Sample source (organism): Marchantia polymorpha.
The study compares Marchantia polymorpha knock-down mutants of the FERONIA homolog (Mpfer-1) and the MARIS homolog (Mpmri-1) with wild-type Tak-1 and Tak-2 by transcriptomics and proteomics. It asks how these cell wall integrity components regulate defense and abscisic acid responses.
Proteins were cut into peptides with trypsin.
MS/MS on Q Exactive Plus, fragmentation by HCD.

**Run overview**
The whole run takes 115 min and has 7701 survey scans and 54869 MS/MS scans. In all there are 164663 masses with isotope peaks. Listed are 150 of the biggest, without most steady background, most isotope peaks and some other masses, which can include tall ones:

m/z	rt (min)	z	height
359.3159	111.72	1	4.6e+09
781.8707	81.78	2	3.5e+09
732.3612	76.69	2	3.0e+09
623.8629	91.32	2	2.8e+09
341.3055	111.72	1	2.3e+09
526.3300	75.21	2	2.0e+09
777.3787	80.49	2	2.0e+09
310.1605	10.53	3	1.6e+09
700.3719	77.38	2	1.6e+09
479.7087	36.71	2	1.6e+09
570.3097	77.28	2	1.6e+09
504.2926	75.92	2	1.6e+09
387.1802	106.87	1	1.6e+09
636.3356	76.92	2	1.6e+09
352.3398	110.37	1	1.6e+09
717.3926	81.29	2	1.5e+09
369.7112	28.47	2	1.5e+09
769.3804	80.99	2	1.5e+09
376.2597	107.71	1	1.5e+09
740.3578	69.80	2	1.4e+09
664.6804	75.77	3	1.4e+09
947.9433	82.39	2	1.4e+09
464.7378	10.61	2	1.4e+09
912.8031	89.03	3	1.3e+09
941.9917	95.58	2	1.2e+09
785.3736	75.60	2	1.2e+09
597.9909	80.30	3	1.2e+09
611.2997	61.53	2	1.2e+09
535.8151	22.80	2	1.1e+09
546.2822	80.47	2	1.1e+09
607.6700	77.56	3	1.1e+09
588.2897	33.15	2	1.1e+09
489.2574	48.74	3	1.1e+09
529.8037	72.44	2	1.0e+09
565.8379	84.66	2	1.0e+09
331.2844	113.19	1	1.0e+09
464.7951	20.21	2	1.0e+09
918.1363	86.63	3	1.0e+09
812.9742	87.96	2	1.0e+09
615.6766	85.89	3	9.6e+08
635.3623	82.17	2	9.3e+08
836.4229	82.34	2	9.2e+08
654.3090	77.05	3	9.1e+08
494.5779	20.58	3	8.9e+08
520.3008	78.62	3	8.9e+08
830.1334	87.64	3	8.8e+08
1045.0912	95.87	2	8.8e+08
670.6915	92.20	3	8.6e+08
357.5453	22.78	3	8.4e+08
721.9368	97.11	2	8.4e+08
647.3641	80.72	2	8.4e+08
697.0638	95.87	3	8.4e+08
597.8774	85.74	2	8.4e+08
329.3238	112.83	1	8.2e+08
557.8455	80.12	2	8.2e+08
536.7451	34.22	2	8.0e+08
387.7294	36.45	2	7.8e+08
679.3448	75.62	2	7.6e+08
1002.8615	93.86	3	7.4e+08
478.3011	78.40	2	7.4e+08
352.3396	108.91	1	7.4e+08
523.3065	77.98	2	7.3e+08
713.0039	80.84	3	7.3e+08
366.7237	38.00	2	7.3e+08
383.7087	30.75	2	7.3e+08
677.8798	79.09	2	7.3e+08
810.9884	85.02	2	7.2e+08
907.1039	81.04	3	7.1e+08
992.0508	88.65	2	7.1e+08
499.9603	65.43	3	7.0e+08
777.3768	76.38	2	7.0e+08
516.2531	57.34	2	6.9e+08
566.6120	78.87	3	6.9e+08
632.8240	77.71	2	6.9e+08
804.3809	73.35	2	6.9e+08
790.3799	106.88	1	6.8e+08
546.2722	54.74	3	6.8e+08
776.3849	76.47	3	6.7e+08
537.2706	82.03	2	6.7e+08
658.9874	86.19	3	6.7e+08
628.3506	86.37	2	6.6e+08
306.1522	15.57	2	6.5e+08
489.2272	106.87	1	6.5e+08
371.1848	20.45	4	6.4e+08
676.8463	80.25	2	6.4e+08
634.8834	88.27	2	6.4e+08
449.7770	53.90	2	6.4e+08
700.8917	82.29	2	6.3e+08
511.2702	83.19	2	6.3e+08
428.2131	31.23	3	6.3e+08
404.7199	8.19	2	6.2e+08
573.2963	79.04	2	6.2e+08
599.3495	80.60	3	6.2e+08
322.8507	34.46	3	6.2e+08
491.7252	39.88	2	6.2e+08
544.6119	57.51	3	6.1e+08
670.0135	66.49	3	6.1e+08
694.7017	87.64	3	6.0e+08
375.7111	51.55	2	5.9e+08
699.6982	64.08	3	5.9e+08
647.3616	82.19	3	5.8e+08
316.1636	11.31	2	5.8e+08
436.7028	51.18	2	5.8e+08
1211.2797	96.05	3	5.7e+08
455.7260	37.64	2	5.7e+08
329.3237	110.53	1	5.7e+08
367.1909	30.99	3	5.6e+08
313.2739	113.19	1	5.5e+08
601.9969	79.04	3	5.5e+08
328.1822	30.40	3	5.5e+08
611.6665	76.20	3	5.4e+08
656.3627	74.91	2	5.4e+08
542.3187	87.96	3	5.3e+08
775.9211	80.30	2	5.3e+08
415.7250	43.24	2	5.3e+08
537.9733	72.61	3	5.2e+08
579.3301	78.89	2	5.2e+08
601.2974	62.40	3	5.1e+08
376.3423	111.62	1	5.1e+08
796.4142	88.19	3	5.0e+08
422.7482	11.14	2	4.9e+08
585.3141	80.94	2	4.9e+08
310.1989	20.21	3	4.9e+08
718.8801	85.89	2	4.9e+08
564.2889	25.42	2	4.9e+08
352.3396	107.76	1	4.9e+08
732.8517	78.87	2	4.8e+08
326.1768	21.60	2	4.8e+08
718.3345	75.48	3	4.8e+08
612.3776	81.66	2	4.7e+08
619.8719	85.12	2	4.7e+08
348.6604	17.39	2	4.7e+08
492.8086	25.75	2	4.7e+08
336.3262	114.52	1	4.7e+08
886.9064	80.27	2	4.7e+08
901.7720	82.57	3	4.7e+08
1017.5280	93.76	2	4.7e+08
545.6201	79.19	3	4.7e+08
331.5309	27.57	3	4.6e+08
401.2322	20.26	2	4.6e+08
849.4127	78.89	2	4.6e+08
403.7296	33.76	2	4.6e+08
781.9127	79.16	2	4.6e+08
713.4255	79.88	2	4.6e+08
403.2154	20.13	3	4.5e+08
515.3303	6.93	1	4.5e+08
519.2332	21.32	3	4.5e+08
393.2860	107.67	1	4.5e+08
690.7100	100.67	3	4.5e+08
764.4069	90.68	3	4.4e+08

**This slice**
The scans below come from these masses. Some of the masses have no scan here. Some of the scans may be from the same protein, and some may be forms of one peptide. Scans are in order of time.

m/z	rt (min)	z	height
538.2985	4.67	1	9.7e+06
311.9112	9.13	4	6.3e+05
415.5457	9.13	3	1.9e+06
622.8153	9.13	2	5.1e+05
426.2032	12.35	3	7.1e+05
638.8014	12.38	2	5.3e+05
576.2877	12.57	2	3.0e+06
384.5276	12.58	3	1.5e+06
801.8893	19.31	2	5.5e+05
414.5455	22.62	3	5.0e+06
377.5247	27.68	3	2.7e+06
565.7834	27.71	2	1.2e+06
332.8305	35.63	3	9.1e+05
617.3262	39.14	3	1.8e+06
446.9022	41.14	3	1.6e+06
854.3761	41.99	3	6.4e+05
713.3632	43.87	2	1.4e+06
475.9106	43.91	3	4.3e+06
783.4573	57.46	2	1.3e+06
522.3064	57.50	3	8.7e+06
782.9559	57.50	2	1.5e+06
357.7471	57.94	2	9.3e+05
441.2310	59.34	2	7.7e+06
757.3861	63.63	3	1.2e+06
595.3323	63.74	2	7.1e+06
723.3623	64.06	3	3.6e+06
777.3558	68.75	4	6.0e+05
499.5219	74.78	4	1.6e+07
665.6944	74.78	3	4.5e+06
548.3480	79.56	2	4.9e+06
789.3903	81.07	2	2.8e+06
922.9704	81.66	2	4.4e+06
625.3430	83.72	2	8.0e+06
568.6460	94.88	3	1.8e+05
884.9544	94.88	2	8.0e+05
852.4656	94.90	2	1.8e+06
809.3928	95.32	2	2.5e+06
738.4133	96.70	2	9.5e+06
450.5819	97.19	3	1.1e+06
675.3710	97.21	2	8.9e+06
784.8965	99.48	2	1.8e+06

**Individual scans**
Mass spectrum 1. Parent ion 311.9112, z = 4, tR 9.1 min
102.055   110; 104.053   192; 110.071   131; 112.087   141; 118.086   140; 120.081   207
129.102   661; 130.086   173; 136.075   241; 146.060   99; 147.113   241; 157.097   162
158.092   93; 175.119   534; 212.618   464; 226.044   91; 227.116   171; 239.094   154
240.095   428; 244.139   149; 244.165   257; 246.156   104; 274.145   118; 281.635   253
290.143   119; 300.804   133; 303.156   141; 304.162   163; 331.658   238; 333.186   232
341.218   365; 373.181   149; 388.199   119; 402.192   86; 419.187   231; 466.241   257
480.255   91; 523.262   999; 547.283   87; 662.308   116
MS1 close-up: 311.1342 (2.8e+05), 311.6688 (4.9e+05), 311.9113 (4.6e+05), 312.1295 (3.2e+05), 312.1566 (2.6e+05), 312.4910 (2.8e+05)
Sequence: SREPLDKEDR (0.99)
What each peak is: y1 (175.119), y5 2+ (331.658), y3 (419.187), b2-NH3 (227.116), b2 (244.139), b3 (373.181), R-NH3 immonium (112.087), y2 (290.143), y6 2+ (388.199), y4 2+ (274.145), y5 (662.308), E immonium (102.055), y1-NH3 (158.092), y4 (547.283)

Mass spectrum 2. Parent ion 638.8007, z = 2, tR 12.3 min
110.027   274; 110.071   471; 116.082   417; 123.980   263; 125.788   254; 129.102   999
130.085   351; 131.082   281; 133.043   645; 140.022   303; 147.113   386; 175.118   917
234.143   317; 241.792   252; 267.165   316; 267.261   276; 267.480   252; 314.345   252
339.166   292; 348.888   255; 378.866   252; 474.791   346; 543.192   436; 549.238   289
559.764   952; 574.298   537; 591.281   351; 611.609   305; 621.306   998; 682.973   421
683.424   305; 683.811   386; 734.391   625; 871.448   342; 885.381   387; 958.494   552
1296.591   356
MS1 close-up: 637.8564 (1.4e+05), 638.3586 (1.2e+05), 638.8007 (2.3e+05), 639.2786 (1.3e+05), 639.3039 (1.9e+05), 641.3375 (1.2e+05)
Sequence: SAC[Carbamidomethyl]SHLTGAGTSK (0.99)
What each peak is: y1-H2O (129.102), y7 (621.306), y11 2+ (559.764), C(cam) immonium (133.043), y8 (734.391), y10 (958.494), H immonium (110.071), b5 (543.192), b9 (885.381), y1 (147.113), y1-NH3 (130.085), y9 (871.448), y2 (234.143), a2 (131.082)

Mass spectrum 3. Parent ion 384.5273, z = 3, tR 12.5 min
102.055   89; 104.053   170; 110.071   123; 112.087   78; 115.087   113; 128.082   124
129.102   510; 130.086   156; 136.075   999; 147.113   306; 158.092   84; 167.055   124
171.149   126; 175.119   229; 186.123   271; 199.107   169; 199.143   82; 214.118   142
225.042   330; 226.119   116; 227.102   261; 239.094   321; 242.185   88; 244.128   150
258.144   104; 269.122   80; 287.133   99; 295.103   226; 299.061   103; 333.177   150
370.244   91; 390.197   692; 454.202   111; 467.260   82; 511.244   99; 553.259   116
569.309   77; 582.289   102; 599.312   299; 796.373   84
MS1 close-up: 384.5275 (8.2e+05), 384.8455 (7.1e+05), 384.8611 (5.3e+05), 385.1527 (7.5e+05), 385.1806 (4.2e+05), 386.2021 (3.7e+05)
Sequence: KLQNDYGGEK (0.99)
What each peak is: Y immonium (136.075), y4 (390.197), y1-H2O (129.102), y1 (147.113), b5 (599.312), y1-NH3 (130.086), y3 (333.177), y5 (553.259), y2-H2O (258.144), b5-NH3 (582.289), b3 (370.244), E immonium (102.055), b2 (242.185), b4-NH3 (467.260)

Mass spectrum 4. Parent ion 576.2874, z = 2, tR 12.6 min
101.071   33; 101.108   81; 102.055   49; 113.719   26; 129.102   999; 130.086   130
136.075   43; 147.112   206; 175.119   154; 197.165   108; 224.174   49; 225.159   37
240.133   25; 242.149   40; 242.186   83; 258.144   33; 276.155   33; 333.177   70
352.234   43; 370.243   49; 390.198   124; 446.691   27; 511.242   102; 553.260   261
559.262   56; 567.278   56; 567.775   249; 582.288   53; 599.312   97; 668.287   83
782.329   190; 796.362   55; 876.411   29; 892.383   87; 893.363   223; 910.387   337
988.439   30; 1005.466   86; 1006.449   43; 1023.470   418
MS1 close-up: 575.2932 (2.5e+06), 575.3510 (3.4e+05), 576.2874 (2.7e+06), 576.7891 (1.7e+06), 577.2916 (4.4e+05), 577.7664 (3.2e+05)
Same neutral mass as scan 3, at another charge and at about the same time. Shared peaks include that scan's b2, b3, b5, y1, y3, y4 and y5.
Sequence: KLQNDYGGEK (0.99)
What each peak is: y1-H2O (129.102), y9 (1023.470), y8 (910.387), y5 (553.260), prec-NH3 2+ (567.775), y8-NH3 (893.363), y1 (147.112), y7 (782.329), y1-NH3 (130.086), y4 (390.198), b5 (599.312), y8-H2O (892.383), b9 (1005.466), b2 (242.186), y6 (668.287), a1 (101.108), y3 (333.177), prec-H2O 2+ (567.278), b5-NH3 (582.288), b2-H2O (224.174), E immonium (102.055), b3 (370.243), b3-H2O (352.234), y9-NH3 (1006.449), Y immonium (136.075), int(LQ) (242.149), b2-NH3 (225.159), Q immonium (101.071), y2-H2O (258.144), y2 (276.155), b9-NH3 (988.439), b8 (876.411), y8-H2O 2+ (446.691)

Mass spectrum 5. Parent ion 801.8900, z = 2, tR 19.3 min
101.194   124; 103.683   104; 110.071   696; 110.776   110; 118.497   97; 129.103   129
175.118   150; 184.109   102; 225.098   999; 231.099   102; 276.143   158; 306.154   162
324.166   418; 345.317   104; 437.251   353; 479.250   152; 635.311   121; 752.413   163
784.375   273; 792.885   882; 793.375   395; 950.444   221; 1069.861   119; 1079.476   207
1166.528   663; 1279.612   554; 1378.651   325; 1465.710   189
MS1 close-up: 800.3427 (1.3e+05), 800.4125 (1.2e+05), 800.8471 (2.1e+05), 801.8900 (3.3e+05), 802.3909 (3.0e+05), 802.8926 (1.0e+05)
Sequence: HSVISEGNAQTSSSAK (0.90)
What each peak is: b2 (225.098), prec-H2O 2+ (792.885), H immonium (110.071), y12 (1166.528), y13 (1279.612), b3 (324.166), prec-NH3 2+ (793.375), b4 (437.251), y10 (950.444), y15 (1465.710), b3-H2O (306.154), y5 (479.250), y1-H2O (129.103), b6-H2O (635.311)

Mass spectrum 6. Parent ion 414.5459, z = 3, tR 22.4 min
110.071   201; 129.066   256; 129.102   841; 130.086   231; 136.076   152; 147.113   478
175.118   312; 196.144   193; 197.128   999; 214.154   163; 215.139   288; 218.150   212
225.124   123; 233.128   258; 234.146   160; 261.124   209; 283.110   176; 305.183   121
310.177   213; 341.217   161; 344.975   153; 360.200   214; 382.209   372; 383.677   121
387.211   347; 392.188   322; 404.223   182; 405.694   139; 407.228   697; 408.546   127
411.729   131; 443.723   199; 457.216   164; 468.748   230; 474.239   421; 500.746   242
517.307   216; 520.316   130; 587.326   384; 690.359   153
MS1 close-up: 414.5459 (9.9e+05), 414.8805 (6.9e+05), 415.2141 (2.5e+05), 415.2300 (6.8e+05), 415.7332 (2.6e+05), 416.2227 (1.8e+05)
Sequence: GKGM[Oxidation]SSSALPYK (0.80)
What each peak is: y1-H2O (129.102), y3 (407.228), y1 (147.113), y1-NH3 (130.086), y2 (310.177), Y immonium (136.076), y4 (520.316), prec-H2O 3+ (408.546)

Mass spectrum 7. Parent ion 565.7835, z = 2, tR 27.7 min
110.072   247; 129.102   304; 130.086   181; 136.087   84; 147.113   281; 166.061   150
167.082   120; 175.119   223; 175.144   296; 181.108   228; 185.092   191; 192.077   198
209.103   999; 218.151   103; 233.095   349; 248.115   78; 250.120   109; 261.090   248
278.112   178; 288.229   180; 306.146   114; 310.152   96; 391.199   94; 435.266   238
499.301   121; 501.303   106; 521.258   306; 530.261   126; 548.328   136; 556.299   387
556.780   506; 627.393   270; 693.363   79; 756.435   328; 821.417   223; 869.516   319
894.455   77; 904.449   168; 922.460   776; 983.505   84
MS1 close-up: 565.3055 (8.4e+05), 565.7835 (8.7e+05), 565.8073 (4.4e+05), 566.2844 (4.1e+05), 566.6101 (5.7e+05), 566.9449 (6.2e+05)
Sequence: AHTQEEFIR (0.99)
What each peak is: b2 (209.103), y7 (922.460), prec-H2O 2+ (556.780), y8-H2O 2+ (521.258), H immonium (110.072), y3 (435.266), a2 (181.108), y6 (821.417), y1 (175.119), y7-H2O (904.449), y8 2+ (530.261), b3 (310.152), y5 (693.363)
Apparently also in the isolation window: EMLEGRPVAK, 2+, precursor 565.31. Ions: y1 (147.113), y2 (218.151), b2 (261.090), y6 (627.393), y7 (756.435), y8 (869.516), b9 (983.505)

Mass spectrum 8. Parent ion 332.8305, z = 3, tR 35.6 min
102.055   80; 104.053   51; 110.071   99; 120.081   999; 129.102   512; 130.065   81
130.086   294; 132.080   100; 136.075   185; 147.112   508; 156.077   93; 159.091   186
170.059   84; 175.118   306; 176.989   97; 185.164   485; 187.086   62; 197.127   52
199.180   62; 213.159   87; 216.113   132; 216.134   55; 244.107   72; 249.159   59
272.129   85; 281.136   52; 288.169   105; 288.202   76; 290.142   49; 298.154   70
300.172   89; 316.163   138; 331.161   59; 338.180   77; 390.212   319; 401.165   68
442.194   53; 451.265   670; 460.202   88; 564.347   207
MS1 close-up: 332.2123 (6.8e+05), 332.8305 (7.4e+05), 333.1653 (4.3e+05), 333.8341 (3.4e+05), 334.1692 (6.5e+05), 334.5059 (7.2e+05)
Sequence: SKDEFGWK (0.98)
What each peak is: F immonium (120.081), y1-H2O (129.102), y1 (147.112), y3 (390.212), y1-NH3 (130.086), W immonium (159.091), y2-NH3 (316.163), b4 (460.202), E immonium (102.055), b3 (331.161), b2 (216.134), b4-H2O (442.194)

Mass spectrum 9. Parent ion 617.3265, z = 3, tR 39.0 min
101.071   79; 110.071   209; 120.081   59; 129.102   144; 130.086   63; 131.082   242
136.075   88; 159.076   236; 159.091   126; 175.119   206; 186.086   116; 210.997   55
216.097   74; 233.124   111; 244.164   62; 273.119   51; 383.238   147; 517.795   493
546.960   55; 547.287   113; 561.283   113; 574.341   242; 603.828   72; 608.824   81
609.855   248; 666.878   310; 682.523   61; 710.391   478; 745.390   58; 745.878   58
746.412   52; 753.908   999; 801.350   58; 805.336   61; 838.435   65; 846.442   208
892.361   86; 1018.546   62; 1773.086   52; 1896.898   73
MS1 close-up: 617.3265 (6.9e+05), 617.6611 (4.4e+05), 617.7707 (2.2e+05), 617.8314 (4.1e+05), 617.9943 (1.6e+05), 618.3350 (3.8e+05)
Sequence: SAGQSSNALPVAPRPQNR (0.99)
What each peak is: y14 2+ (753.908), y9 2+ (517.795), y13 2+ (710.391), y12 2+ (666.878), y11 2+ (609.855), a2 (131.082), y10 2+ (574.341), b2 (159.076), y16 2+ (846.442), y1 (175.119), int(GQ) (186.086), Q immonium (101.071), b3 (216.097), b17 2+ (838.435), y14-NH3 2+ (745.390), int(GQS) (273.119)

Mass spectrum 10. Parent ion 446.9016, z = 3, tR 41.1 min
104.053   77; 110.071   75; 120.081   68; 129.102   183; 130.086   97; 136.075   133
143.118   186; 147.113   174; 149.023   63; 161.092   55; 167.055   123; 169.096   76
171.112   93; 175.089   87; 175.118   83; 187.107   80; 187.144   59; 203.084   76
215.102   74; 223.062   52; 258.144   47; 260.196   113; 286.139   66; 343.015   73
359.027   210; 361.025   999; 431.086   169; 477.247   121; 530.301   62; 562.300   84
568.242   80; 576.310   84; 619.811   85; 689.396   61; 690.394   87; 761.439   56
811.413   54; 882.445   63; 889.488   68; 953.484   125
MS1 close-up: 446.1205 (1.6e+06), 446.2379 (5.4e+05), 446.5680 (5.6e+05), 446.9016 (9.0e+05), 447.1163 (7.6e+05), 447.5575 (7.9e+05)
Sequence: VDGIAAYRPM[Oxidation]TK with an M+1 precursor (0.95)
What each peak is: y1-H2O (129.102), y1 (147.113), Y immonium (136.075), y8 (953.484), y8 2+ (477.247), y1-NH3 (130.086), y11 2+ (619.811), y10 2+ (562.300), a2 (187.107), M immonium (104.053), b2 (215.102), y8-CH4SO (889.488), int(DGI) (286.139), y7 (882.445), y10-CH4SO 2+ (530.301), y6 (811.413)

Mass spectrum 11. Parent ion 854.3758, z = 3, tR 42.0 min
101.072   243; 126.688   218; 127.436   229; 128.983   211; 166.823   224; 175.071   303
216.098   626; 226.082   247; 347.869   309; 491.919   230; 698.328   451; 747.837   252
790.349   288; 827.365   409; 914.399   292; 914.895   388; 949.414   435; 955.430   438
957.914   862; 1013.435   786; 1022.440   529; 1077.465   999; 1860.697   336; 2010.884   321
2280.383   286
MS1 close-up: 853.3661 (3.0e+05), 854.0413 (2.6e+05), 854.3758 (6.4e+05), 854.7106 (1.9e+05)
Sequence: SSSQQQSSTQHYQQQESMGFTR with an M+1 precursor (0.75); SSSQQQ[Deamidated]SSTQHYQQQESMGFTR (0.10)
What each peak is (first sequence): y18-NH3 2+ (1077.465), y16 2+ (957.914), y17-NH3 2+ (1013.435), int(SQ) (216.098), y6 (698.328), y8 (955.430), y16-NH3 2+ (949.414), y7 (827.365), y15 2+ M+1 (914.895), b2 (175.071), y15 2+ (914.399), y12-NH3 2+ (747.837), Q immonium (101.072)

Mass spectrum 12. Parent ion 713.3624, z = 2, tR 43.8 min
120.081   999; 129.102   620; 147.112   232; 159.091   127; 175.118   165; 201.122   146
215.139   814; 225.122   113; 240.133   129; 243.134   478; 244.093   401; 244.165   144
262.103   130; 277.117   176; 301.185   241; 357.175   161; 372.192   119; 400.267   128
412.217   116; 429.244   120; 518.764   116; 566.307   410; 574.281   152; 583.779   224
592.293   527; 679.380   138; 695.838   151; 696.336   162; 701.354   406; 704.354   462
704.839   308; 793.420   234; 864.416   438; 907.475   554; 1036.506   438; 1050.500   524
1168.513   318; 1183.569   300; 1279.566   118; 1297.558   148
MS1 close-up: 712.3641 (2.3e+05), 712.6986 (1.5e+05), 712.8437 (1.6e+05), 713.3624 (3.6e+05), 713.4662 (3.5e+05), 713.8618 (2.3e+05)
Sequence: ELFENNIHQGPK (0.99)
What each peak is: F immonium (120.081), a2 (215.139), y1-H2O (129.102), y8 (907.475), y10 2+ (592.293), b2 (243.134), prec-H2O 2+ (704.354), y9 (1036.506), y5 (566.307), int(EN) (244.093), prec-NH3 2+ (704.839), y10 (1183.569), y3 (301.185), y7 (793.420), y1 (147.112), y10-NH3 2+ (583.779), int(FE) (277.117), y2 (244.165), y6 (679.380), y4 (429.244), b3-H2O (372.192), y9 2+ (518.764), y4-NH3 (412.217), b2-H2O (225.122)

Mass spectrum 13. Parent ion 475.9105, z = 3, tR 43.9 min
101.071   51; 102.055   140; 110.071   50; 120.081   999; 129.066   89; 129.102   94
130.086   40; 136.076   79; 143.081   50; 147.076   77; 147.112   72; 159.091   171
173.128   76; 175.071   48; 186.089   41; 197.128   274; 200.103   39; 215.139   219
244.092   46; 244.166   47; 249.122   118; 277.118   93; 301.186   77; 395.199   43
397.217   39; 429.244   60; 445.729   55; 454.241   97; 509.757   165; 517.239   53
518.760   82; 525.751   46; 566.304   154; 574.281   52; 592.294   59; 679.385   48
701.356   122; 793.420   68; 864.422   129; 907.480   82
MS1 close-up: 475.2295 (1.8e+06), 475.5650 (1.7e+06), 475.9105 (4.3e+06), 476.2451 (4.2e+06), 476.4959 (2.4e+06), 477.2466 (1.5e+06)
The same neutral mass as scan 12, at another charge and at about the same time. Shared peaks include that scan's y3, y4, y5, y6, y7, y8, y9 2+ and y10 2+.
Sequence: ELFENNIHQGPK (0.99)
What each peak is: F immonium (120.081), a2 (215.139), y9-H2O 2+ (509.757), y5 (566.304), a1 (102.055), int(FE-CO) (249.122), y8 2+ (454.241), y1-H2O (129.102), int(FE) (277.118), y9 2+ (518.760), y8 (907.480), y3 (301.186), y1 (147.112), y7 (793.420), y4 (429.244), y10 2+ (592.294), y8-NH3 2+ (445.729), Q immonium (101.071), H immonium (110.071), y6 (679.385), y2 (244.166), int(EN) (244.092), y10 3+ (395.199), int(QG) (186.089), y1-NH3 (130.086), y7 2+ (397.217)

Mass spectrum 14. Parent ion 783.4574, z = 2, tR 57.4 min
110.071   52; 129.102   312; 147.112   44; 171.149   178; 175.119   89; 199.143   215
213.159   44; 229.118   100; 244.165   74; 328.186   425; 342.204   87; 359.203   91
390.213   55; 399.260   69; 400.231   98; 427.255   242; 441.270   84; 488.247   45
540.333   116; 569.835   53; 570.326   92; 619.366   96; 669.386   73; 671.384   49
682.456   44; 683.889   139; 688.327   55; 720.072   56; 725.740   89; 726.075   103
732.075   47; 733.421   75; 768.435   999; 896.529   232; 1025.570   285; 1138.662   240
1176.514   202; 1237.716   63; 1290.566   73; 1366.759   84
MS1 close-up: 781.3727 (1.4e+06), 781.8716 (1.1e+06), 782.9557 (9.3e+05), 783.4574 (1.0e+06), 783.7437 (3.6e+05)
Sequence: VVEVLEKPGTLPQR with an M+1 precursor (0.99)
What each peak is: y7 (768.435), b3 (328.186), y9 (1025.570), b4 (427.255), y10 (1138.662), y8 (896.529), b2 (199.143), a2 (171.149), y12 2+ (683.889), b5 (540.333), int(VE) (229.118), y3 (400.231), y11 2+ (619.366), y1 (175.119), int(EVL) (342.204), int(VEVL) (441.270), y12 (1366.759), y13 2+ (733.421), b6 (669.386), a4 (399.260), y11 (1237.716), y10 2+ (569.835), y6 (671.384), int(VL) (213.159)

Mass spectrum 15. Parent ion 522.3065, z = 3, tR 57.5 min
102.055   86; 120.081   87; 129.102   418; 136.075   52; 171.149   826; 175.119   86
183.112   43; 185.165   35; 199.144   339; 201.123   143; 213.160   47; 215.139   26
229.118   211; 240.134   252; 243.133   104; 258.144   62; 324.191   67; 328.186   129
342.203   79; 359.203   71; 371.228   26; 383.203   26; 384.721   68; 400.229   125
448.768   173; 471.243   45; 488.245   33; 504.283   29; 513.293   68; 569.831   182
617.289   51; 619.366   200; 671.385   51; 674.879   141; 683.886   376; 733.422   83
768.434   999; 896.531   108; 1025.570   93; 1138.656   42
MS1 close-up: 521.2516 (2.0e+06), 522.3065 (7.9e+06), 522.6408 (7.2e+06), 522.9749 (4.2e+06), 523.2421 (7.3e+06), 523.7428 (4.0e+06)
Sequence: VVEVLEKPGTLPQR (0.99)
What each peak is: y7 (768.434), a2 (171.149), y12 2+ (683.886), b2 (199.144), int(EK-H2O) (240.134), int(VE) (229.118), y11 2+ (619.366), y10 2+ (569.831), y8 2+ (448.768), int(VE-CO) (201.123), y12-H2O 2+ (674.879), b3 (328.186), y3 (400.229), y8 (896.531), int(LE) (243.133), y9 (1025.570), y1 (175.119), E immonium (102.055), y13 2+ (733.422), int(EVL) (342.203), y9 2+ (513.293), y7 2+ (384.721), int(EVL-H2O) (324.191), int(EK) (258.144), y6 (671.385), int(VL) (213.160), int(EVLE) (471.243), y10 (1138.656), int(VL-CO) (185.165), y9-H2O 2+ (504.283), y3-NH3 (383.203), int(TL) (215.139), int(LEK) (371.228)

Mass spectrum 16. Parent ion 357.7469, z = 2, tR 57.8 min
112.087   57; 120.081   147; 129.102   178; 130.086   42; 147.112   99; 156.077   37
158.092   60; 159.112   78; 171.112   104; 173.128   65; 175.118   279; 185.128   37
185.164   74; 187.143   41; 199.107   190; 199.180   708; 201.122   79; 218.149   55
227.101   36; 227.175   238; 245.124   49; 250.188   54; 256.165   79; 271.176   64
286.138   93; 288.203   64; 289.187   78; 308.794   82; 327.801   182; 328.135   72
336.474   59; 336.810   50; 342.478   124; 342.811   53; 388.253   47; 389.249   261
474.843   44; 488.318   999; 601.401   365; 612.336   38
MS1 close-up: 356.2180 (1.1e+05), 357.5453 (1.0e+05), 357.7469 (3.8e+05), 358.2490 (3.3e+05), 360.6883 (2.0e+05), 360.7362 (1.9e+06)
Sequence: LLAKAAK (0.85)
What each peak is: y5 (488.318), a2 (199.180), y6 (601.401), b2 (227.175), y1-H2O (129.102), y1 (147.112), y2-NH3 (201.122), y3 (289.187), y3-H2O (271.176), y2 (218.149), y1-NH3 (130.086), int(LA) (185.128)

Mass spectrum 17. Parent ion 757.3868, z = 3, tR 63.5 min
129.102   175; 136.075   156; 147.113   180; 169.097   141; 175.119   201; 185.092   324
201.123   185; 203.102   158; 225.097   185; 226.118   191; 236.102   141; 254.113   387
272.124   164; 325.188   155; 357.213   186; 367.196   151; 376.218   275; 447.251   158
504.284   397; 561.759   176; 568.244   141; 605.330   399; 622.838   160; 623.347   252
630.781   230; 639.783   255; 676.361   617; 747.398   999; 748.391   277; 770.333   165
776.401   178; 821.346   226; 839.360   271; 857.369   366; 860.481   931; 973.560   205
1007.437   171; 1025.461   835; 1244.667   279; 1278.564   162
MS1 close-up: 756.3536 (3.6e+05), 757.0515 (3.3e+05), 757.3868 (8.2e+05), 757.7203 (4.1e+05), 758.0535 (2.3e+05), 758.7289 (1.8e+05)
Sequence: SHNQTTTSPAPSSILAATGATAGK with an M+1 precursor (0.99)
What each peak is: y9 (747.398), y10 (860.481), b10 (1025.461), y8 (676.361), y7 (605.330), y6 (504.284), int(PSS-H2O) (254.113), b8 (857.369), int(SP) (185.092), y14 (1244.667), y4 (376.218), b8-H2O (839.360), b13-H2O 2+ (639.783), y11 (973.560), int(LAAT) (357.213), int(SI) (201.123), b2 (225.097), y1 (147.113), b11 2+ (561.759), y1-H2O (129.102), b10-H2O (1007.437), b7 (770.333), int(PSS) (272.124), b13-H2O (1278.564), y14 2+ (622.838), int(TT) (203.102), y5 (447.251), int(PA) (169.097), b5 (568.244)

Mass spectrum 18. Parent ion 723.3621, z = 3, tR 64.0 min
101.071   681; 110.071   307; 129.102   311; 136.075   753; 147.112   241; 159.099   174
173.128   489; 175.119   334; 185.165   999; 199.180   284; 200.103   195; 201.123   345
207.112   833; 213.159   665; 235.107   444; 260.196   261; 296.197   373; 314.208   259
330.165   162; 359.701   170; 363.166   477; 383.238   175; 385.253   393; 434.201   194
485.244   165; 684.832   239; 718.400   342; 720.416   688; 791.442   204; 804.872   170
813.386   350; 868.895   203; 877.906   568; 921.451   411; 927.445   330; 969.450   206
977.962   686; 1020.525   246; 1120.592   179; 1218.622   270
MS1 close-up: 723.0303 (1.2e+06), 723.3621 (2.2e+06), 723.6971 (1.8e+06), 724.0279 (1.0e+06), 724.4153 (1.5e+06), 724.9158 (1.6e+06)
Sequence: VLTVEEQANYVGHLEGGHSK with an M+1 precursor (0.90)
What each peak is: a2 (185.165), Y immonium (136.075), y18 2+ (977.962), Q immonium (101.071), b2 (213.159), y16 2+ (877.906), int(TV-CO) (173.128), y9 (921.451), b3-H2O (296.197), y15 2+ (813.386), int(TV) (201.123), y17 2+ (927.445), y1-H2O (129.102), H immonium (110.071), b3 (314.208), y10 (1020.525), y1 (147.112), y13 2+ (684.832), y18-NH3 2+ (969.450), y16-H2O 2+ (868.895), int(QA) (200.103), int(NYVG) (434.201), y15-NH3 2+ (804.872), y5 (485.244), int(TVE) (330.165)

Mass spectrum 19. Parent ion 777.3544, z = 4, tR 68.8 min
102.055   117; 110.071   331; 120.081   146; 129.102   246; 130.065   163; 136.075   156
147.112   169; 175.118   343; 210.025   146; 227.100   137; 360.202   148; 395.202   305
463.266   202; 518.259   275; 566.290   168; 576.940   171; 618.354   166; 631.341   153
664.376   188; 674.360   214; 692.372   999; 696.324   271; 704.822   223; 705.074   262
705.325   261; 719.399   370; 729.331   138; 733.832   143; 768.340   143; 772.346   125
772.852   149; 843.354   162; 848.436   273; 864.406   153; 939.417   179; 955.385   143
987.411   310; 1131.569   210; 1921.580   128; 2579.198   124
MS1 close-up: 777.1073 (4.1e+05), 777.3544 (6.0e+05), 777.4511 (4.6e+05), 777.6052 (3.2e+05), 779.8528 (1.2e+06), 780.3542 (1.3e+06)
Sequence: SSNPENFKDDGSVHC[Carbamidomethyl]GIEPWETSLKDR with an M+2 precursor (0.40); SSN[Deamidated]PENFKDDGSVHC[Carbamidomethyl]GIEPWETSLKDR with an M+1 precursor (0.10); SSNPEN[Deamidated]FKDDGSVHC[Carbamidomethyl]GIEPWETSLKDR with an M+1 precursor (0.05)
What each peak is (first sequence): y6 (719.399), y1 (175.118), H immonium (110.071), b18 2+ (987.411), y7 (848.436), y24 4+ M+1 (705.074), y24 4+ M+2 (705.325), y24 4+ (704.822), y9 (1131.569), y9 2+ (566.290), y5 (618.354), y14 2+ (864.406), y6 2+ (360.202), F immonium (120.081), prec-H2O 4+ (772.346), E immonium (102.055)

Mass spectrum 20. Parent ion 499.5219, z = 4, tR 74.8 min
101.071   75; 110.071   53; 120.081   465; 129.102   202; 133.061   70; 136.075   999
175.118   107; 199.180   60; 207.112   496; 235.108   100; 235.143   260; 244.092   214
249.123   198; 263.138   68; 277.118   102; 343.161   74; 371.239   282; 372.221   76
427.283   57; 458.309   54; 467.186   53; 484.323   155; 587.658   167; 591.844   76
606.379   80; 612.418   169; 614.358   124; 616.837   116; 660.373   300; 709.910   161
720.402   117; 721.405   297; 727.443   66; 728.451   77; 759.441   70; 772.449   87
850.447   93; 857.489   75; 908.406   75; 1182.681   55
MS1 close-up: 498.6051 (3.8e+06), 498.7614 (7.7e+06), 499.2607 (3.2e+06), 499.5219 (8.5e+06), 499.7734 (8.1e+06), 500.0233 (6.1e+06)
Sequence: AYDQVVHDVDLQKLPVR (0.99)
What each peak is: Y immonium (136.075), a2 (207.112), y11 2+ (660.373), y3 (371.239), int(DQ) (244.092), y5 (612.418), y15 3+ (587.658), y12 2+ (709.910), y4 (484.323), y1 (175.118), b2 (235.108), y10 2+ (591.844), Q immonium (101.071), int(DQV) (343.161), y13 2+ (759.441), y7 2+ (427.283), y10 (1182.681), int(HDVD) (467.186), H immonium (110.071)

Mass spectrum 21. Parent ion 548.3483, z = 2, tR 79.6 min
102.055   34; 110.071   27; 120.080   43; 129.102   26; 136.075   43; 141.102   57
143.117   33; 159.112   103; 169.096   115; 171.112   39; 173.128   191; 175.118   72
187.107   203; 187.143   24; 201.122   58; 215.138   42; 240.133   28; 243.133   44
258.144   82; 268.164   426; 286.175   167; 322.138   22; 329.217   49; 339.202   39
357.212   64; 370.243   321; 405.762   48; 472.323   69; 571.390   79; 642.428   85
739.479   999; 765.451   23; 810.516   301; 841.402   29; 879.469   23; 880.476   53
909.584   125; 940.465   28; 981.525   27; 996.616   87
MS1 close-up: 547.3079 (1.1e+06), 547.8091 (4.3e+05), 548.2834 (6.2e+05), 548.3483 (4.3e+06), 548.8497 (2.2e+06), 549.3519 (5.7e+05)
Sequence: VSVAPAVALLR (0.99)
What each peak is: y7 (739.479), b3-H2O (268.164), y7 2+ (370.243), y8 (810.516), b2 (187.107), b3 (286.175), y9 (909.584), b2-H2O (169.096), a2 (159.112), y10 (996.616), y6 (642.428), int(SVA) (258.144), y5 (571.390), y1 (175.118), y4 (472.323), b4 (357.212), a4 (329.217), y8 2+ (405.762), b4-H2O (339.202), int(VA) (171.112), int(VA-CO) (143.117), int(APA) (240.133)

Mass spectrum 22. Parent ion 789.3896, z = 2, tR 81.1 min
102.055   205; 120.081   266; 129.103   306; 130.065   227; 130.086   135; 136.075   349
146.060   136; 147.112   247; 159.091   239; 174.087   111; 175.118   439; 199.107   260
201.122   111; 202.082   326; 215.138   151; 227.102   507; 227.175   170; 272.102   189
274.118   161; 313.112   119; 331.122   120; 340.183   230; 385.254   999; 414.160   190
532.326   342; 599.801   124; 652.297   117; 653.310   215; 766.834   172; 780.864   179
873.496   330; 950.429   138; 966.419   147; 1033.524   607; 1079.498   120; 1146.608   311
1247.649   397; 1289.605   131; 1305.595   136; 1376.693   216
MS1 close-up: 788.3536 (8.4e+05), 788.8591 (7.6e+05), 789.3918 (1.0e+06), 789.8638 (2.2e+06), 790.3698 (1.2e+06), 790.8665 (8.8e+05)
Sequence: NSETLC[Carbamidomethyl]NNLFPLR (0.99)
What each peak is: y3 (385.254), y8 (1033.524), y1 (175.118), y10 (1247.649), y4 (532.326), y7 (873.496), b2 (202.082), y9 (1146.608), F immonium (120.081), y11 (1376.693), E immonium (102.055), b4-H2O (414.160), prec-NH3 2+ (780.864), int(TL) (215.138), b3 (331.122), b3-H2O (313.112), a2 (174.087)

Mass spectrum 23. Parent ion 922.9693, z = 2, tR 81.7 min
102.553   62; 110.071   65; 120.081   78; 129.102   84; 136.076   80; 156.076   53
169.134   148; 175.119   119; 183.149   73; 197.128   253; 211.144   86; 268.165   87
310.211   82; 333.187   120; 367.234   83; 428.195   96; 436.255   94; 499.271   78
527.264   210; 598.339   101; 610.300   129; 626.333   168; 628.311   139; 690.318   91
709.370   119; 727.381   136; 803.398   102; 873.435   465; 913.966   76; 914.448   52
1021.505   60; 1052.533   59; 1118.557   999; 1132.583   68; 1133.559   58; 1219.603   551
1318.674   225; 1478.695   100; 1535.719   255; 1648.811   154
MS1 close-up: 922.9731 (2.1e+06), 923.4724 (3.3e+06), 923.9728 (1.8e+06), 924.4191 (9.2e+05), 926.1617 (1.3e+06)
Sequence: VPLGC[Carbamidomethyl]VTPFALQNDSAR (0.99)
What each peak is: y10 (1118.557), y11 (1219.603), y16 2+ (873.435), y14 (1535.719), b2 (197.128), y12 (1318.674), b5 (527.264), b6 (626.333), y15 (1648.811), a2 (169.134), int(PLGC[Carbamidomethyl]VT) (628.311), b7 (727.381), y11 2+ (610.300), y3 (333.187), y1 (175.119), b7-H2O (709.370), y7 (803.398), a6 (598.339), y13 (1478.695), int(PLGC[Carbamidomethyl]) (428.195), y6 (690.318), int(PLG) (268.165), int(PL) (211.144), b4 (367.234), b3 (310.211), F immonium (120.081), a5 (499.271), prec-H2O 2+ (913.966), int(PL-CO) (183.149), y9 (1021.505), prec-NH3 2+ (914.448)

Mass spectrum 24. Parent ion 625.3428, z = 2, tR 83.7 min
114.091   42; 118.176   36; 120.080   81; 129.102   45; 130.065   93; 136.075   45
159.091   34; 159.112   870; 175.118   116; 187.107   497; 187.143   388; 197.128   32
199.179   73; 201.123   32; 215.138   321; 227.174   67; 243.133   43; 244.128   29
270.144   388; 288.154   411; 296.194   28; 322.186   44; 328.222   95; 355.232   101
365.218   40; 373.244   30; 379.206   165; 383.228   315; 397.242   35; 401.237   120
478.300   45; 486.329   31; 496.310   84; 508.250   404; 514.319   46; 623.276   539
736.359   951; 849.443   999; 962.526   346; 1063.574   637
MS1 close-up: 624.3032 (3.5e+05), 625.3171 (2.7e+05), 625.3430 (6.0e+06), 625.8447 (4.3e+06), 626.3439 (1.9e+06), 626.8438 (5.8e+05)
Sequence: SVTLLLDEGFR (0.99)
What each peak is: y7 (849.443), y6 (736.359), a2 (159.112), y9 (1063.574), y5 (623.276), b2 (187.107), b3 (288.154), y4 (508.250), int(TL-CO) (187.143), b3-H2O (270.144), y8 (962.526), int(TL) (215.138), b4-H2O (383.228), y3 (379.206), b4 (401.237), y1 (175.118), int(TLL) (328.222), b5-H2O (496.310), F immonium (120.080), int(LL-CO) (199.179), int(LL) (227.174), b5 (514.319), y2 (322.186), int(TL-H2O) (197.128), int(VT) (201.123), a5 (486.329), a4 (373.244)

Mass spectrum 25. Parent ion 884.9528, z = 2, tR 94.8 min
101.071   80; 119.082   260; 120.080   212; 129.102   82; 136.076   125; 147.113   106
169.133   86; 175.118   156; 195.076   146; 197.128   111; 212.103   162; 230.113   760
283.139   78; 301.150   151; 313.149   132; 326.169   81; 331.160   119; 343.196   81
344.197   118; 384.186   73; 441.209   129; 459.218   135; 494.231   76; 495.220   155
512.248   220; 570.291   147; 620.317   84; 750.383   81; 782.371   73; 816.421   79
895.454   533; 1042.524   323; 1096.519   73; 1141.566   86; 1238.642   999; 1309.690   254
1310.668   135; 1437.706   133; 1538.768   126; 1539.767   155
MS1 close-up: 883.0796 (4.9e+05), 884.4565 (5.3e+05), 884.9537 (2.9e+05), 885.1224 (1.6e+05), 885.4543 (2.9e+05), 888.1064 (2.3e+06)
Sequence: TQTGAAPVFPLDFFEK with an M+1 precursor (0.99)
What each peak is: y10 (1238.642), b2 (230.113), y7 (895.454), y8 (1042.524), y11 (1309.690), b6-H2O (512.248), F immonium (120.080), b2-H2O (212.103), int(TGAA) (301.150), y4 (570.291), b5 (459.218), b3-H2O (313.149), b5-H2O (441.209), b3 (331.160), int(PVF) (344.197), int(PV) (197.128), y1 (147.113), int(PV-CO) (169.133), y1-H2O (129.102), int(PLD) (326.169), Q immonium (101.071)

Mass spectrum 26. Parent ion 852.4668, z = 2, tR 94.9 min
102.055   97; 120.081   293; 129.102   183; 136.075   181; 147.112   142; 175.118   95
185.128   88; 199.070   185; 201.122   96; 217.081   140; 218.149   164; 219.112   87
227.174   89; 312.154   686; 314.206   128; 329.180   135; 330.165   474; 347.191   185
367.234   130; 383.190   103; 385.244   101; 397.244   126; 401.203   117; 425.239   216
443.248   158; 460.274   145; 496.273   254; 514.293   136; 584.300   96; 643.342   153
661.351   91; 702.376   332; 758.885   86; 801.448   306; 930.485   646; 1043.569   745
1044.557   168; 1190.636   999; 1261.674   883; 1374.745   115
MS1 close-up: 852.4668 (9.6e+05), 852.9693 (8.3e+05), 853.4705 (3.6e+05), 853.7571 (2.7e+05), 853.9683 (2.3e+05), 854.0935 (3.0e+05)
Sequence: ESLLAFLEVNQIEAK (0.99)
What each peak is: y10 (1190.636), y11 (1261.674), y9 (1043.569), b3-H2O (312.154), y8 (930.485), b3 (330.165), y6 (702.376), y7 (801.448), F immonium (120.081), b5-H2O (496.273), b4-H2O (425.239), b2-H2O (199.070), y3 (347.191), y1-H2O (129.102), y2 (218.149), b4 (443.248), b6-H2O (643.342), y4 (460.274), y1 (147.112), b2 (217.081), y3-H2O (329.180), int(SLL) (314.206), y12 (1374.745), int(SLLA) (385.244), a1 (102.055), y2-NH3 (201.122), b6 (661.351), int(LL) (227.174), int(LA) (185.128), int(AF) (219.112)

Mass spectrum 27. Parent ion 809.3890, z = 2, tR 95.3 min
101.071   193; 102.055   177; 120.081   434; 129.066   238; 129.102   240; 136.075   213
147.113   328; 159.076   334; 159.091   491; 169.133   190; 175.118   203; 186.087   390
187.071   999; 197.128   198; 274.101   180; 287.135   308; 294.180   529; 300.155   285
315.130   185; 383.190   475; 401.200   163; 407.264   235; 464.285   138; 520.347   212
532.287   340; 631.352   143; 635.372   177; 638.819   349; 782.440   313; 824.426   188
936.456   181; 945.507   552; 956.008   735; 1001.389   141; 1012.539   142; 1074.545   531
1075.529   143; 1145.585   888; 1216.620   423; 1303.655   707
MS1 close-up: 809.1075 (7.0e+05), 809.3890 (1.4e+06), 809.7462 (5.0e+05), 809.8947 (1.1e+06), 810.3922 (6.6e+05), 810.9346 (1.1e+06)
Sequence: GAGESAAEYFDLLFK (0.90)
What each peak is: int(GE) (187.071), y9 (1145.585), y11 (1303.655), y7 (945.507), y8 (1074.545), y2 (294.180), F immonium (120.081), y10 (1216.620), b3 (186.087), int(SA) (159.076), y1 (147.113), y6 (782.440), a4 (287.135), y1-H2O (129.102), b2 (129.066), y3 (407.264), Y immonium (136.075), y4 (520.347), a2 (101.071), b4 (315.130), int(GES) (274.101), E immonium (102.055), y5 (635.372)

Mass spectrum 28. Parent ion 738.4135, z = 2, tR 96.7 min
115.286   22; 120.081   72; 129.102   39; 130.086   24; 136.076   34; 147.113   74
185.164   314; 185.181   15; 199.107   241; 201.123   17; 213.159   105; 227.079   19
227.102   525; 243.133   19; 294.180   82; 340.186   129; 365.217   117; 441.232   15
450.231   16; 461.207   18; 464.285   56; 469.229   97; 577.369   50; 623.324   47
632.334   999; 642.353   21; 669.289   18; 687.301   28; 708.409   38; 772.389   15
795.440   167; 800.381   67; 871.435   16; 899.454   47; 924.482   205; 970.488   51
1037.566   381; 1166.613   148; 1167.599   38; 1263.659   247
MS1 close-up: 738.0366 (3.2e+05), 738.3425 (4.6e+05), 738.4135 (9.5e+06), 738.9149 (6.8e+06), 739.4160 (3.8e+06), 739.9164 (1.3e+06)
Sequence: LVPELESMLVAFK (0.99)
What each peak is: y11 2+ (632.334), int(PE) (227.102), y9 (1037.566), a2 (185.164), y11 (1263.659), int(PE-CO) (199.107), y8 (924.482), y7 (795.440), y10 (1166.613), int(PEL) (340.186), y3 (365.217), b2 (213.159), int(PELE) (469.229), y2 (294.180), y1 (147.113), F immonium (120.081), y4 (464.285), y5 (577.369), y11-H2O 2+ (623.324), b8 (899.454), y1-H2O (129.102), y6 (708.409), int(PELESM) (687.301), y1-NH3 (130.086), int(EL) (243.133), int(LESM) (461.207)

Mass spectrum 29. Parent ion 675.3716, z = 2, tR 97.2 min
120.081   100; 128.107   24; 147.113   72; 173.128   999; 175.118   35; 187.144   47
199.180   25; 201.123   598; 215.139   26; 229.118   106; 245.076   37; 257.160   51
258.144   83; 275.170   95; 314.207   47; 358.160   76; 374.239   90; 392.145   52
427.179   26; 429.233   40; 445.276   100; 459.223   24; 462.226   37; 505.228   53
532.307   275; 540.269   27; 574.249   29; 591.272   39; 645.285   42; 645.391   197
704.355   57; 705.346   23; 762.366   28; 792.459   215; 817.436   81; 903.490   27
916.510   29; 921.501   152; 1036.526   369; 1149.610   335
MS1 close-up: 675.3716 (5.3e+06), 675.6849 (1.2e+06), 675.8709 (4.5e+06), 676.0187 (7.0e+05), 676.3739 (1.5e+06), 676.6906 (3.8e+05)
Sequence: SILDEFLSAVQK (0.99)
What each peak is: a2 (173.128), b2 (201.123), y9 (1036.526), y10 (1149.610), y5 (532.307), y7 (792.459), y6 (645.391), y8 (921.501), int(LD) (229.118), y4 (445.276), F immonium (120.081), y2 (275.170), y3 (374.239), y2-NH3 (258.144), int(LDE) (358.160), y1 (147.113), int(LDEF) (505.228), int(DEF) (392.145), y2-H2O (257.160), b3 (314.207), b4 (429.233), int(DE) (245.076), b5-H2O (540.269), y8-H2O (903.490), b6 (705.346)
Apparently also in the isolation window: TLTEMGITNFVILEATDR, 3+, precursor 675.35. Ions: y1 (175.118), b2 (215.139), y4 (462.226), y5 (591.272), y6 (704.355), y7 (817.436), y8 (916.510)

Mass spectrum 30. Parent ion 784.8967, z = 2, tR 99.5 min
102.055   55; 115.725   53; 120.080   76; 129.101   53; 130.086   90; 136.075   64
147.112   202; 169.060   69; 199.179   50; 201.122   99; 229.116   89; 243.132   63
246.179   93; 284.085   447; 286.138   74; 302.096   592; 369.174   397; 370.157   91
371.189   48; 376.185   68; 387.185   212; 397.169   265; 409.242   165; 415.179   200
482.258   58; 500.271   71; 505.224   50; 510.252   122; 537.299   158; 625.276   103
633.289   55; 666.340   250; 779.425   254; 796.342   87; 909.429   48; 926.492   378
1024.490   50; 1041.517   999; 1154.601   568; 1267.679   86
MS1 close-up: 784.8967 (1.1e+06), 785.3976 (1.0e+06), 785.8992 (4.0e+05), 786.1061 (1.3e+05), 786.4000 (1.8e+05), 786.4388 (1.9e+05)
Sequence: EGDLLDFLEQYVK (0.99)
What each peak is: y8 (1041.517), b3 (302.096), y9 (1154.601), b3-H2O (284.085), y7 (926.492), b4-H2O (397.169), y6 (779.425), y5 (666.340), a4 (387.185), y1 (147.112), b4 (415.179), y3 (409.242), y4 (537.299), b5-H2O (510.252), b6-H2O (625.276), int(DL-CO) (201.122), y2 (246.179), y1-NH3 (130.086), int(DL) (229.116), y10 (1267.679), F immonium (120.080), int(GDL) (286.138), b2-H2O (169.060), int(LDF) (376.185), Y immonium (136.075), int(LE) (243.132), a1 (102.055), y1-H2O (129.101), int(DFLE) (505.224), y8-NH3 (1024.490), int(LEQ) (371.189)

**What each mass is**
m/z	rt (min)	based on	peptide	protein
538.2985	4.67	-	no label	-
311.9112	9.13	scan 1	SREPLDKEDR	Auxin transport protein BIG (A0A176VZX8)
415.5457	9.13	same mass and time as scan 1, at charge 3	SREPLDKEDR	Auxin transport protein BIG (A0A176VZX8)
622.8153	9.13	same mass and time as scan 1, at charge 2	SREPLDKEDR	Auxin transport protein BIG (A0A176VZX8)
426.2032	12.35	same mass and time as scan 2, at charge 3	SAC[Carbamidomethyl]SHLTGAGTSK	Auxin transport protein BIG (A0A176VZX8)
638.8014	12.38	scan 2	SAC[Carbamidomethyl]SHLTGAGTSK	Auxin transport protein BIG (A0A176VZX8)
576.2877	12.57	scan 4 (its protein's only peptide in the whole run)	KLQNDYGGEK	Mitochondrial pyruvate carrier (A0A176VZD5) (rests on one peptide)
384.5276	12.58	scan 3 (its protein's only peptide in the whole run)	KLQNDYGGEK	Mitochondrial pyruvate carrier (A0A176VZD5) (rests on one peptide)
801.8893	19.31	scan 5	HSVISEGNAQTSSSAK	Auxin transport protein BIG (A0A176VZX8)
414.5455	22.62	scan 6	GKGM[Oxidation]SSSALPYK (uncertain)	Small ribosomal subunit protein uS15 N-terminal domain-containing protein (A0A176VEU4), if the peptide is right
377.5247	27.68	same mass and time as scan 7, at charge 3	AHTQEEFIR	Auxin transport protein BIG (A0A176VZX8)
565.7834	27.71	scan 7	AHTQEEFIR	Auxin transport protein BIG (A0A176VZX8)
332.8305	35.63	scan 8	SKDEFGWK	Auxin transport protein BIG (A0A176VZX8)
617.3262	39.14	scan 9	SAGQSSNALPVAPRPQNR	Auxin transport protein BIG (A0A176VZX8)
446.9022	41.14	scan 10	VDGIAAYRPM[Oxidation]TK with an M+1 precursor	Auxin transport protein BIG (A0A176VZX8)
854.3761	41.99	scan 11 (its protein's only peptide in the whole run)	SSSQQQSSTQHYQQQESMGFTR with an M+1 precursor (uncertain)	Uncharacterized protein (A0A176VCU5) (rests on one peptide)
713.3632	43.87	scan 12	ELFENNIHQGPK	Auxin transport protein BIG (A0A176VZX8)
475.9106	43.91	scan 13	ELFENNIHQGPK	Auxin transport protein BIG (A0A176VZX8)
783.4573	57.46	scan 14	VVEVLEKPGTLPQR with an M+1 precursor	Auxin transport protein BIG (A0A176VZX8)
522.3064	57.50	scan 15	VVEVLEKPGTLPQR	Auxin transport protein BIG (A0A176VZX8)
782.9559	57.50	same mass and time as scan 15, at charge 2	VVEVLEKPGTLPQR	Auxin transport protein BIG (A0A176VZX8)
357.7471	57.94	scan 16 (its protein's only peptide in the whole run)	LLAKAAK	Uncharacterized protein (A0A176VCU5) (rests on one peptide)
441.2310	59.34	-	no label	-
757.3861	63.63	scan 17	SHNQTTTSPAPSSILAATGATAGK with an M+1 precursor	Auxin transport protein BIG (A0A176VZX8)
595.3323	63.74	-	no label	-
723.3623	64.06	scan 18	VLTVEEQANYVGHLEGGHSK with an M+1 precursor	YbaK/aminoacyl-tRNA synthetase-associated domain-containing protein (A0AAF6BLV8)
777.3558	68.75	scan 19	SSNPENFKDDGSVHC[Carbamidomethyl]GIEPWETSLKDR with an M+2 precursor (only a guess)	Auxin transport protein BIG (A0A176VZX8), if the peptide is right
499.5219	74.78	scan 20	AYDQVVHDVDLQKLPVR	1-deoxy-D-xylulose-5-phosphate synthase (A0A176VFQ7)
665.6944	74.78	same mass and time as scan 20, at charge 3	AYDQVVHDVDLQKLPVR	1-deoxy-D-xylulose-5-phosphate synthase (A0A176VFQ7)
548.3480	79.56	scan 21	VSVAPAVALLR	Auxin transport protein BIG (A0A176VZX8)
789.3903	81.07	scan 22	NSETLC[Carbamidomethyl]NNLFPLR	Auxin transport protein BIG (A0A176VZX8)
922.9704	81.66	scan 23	VPLGC[Carbamidomethyl]VTPFALQNDSAR	YbaK/aminoacyl-tRNA synthetase-associated domain-containing protein (A0AAF6BLV8)
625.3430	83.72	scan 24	SVTLLLDEGFR	YbaK/aminoacyl-tRNA synthetase-associated domain-containing protein (A0AAF6BLV8)
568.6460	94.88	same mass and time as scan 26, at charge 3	ESLLAFLEVNQIEAK	YbaK/aminoacyl-tRNA synthetase-associated domain-containing protein (A0AAF6BLV8)
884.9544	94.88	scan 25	TQTGAAPVFPLDFFEK with an M+1 precursor	Auxin transport protein BIG (A0A176VZX8)
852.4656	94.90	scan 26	ESLLAFLEVNQIEAK	YbaK/aminoacyl-tRNA synthetase-associated domain-containing protein (A0AAF6BLV8)
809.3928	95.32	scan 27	GAGESAAEYFDLLFK	Auxin transport protein BIG (A0A176VZX8)
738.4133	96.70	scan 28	LVPELESMLVAFK	YbaK/aminoacyl-tRNA synthetase-associated domain-containing protein (A0AAF6BLV8)
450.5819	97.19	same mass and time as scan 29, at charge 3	SILDEFLSAVQK	YbaK/aminoacyl-tRNA synthetase-associated domain-containing protein (A0AAF6BLV8)
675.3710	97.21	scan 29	SILDEFLSAVQK	YbaK/aminoacyl-tRNA synthetase-associated domain-containing protein (A0AAF6BLV8)
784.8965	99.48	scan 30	EGDLLDFLEQYVK	Auxin transport protein BIG (A0A176VZX8)

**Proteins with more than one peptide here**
- Scans 1, 2, 5, 7, 8, 9, 10, 12, 13, 14, 15, 17, 21, 22, 25, 27 and 30: 15 peptides of Auxin transport protein BIG (AXG93_4324s1370, A0A176VZX8). These scans cover residues 7-20, 528-543, 1035-1047, 1546-1558, 2149-2160, 2218-2233, 2365-2372, 2601-2611, 3729-3746, 3783-3794, 4104-4118, 4285-4293, 4359-4382, 4899-4911 and 5155-5164 of its 5254 residues. Scan 19 may belong here too.
- Scans 11 and 16: 2 peptides of Uncharacterized protein (AXG93_2727s1190, A0A176VCU5). These scans cover residues 845-866 and 1963-1969 of its 2902 residues.
- Scans 18, 23, 24, 26, 28 and 29: 6 peptides of YbaK/aminoacyl-tRNA synthetase-associated domain-containing protein (Mp_5g24570, A0AAF6BLV8). These scans cover residues 8-22, 29-48, 100-127, 253-264 and 292-304 of its 328 residues.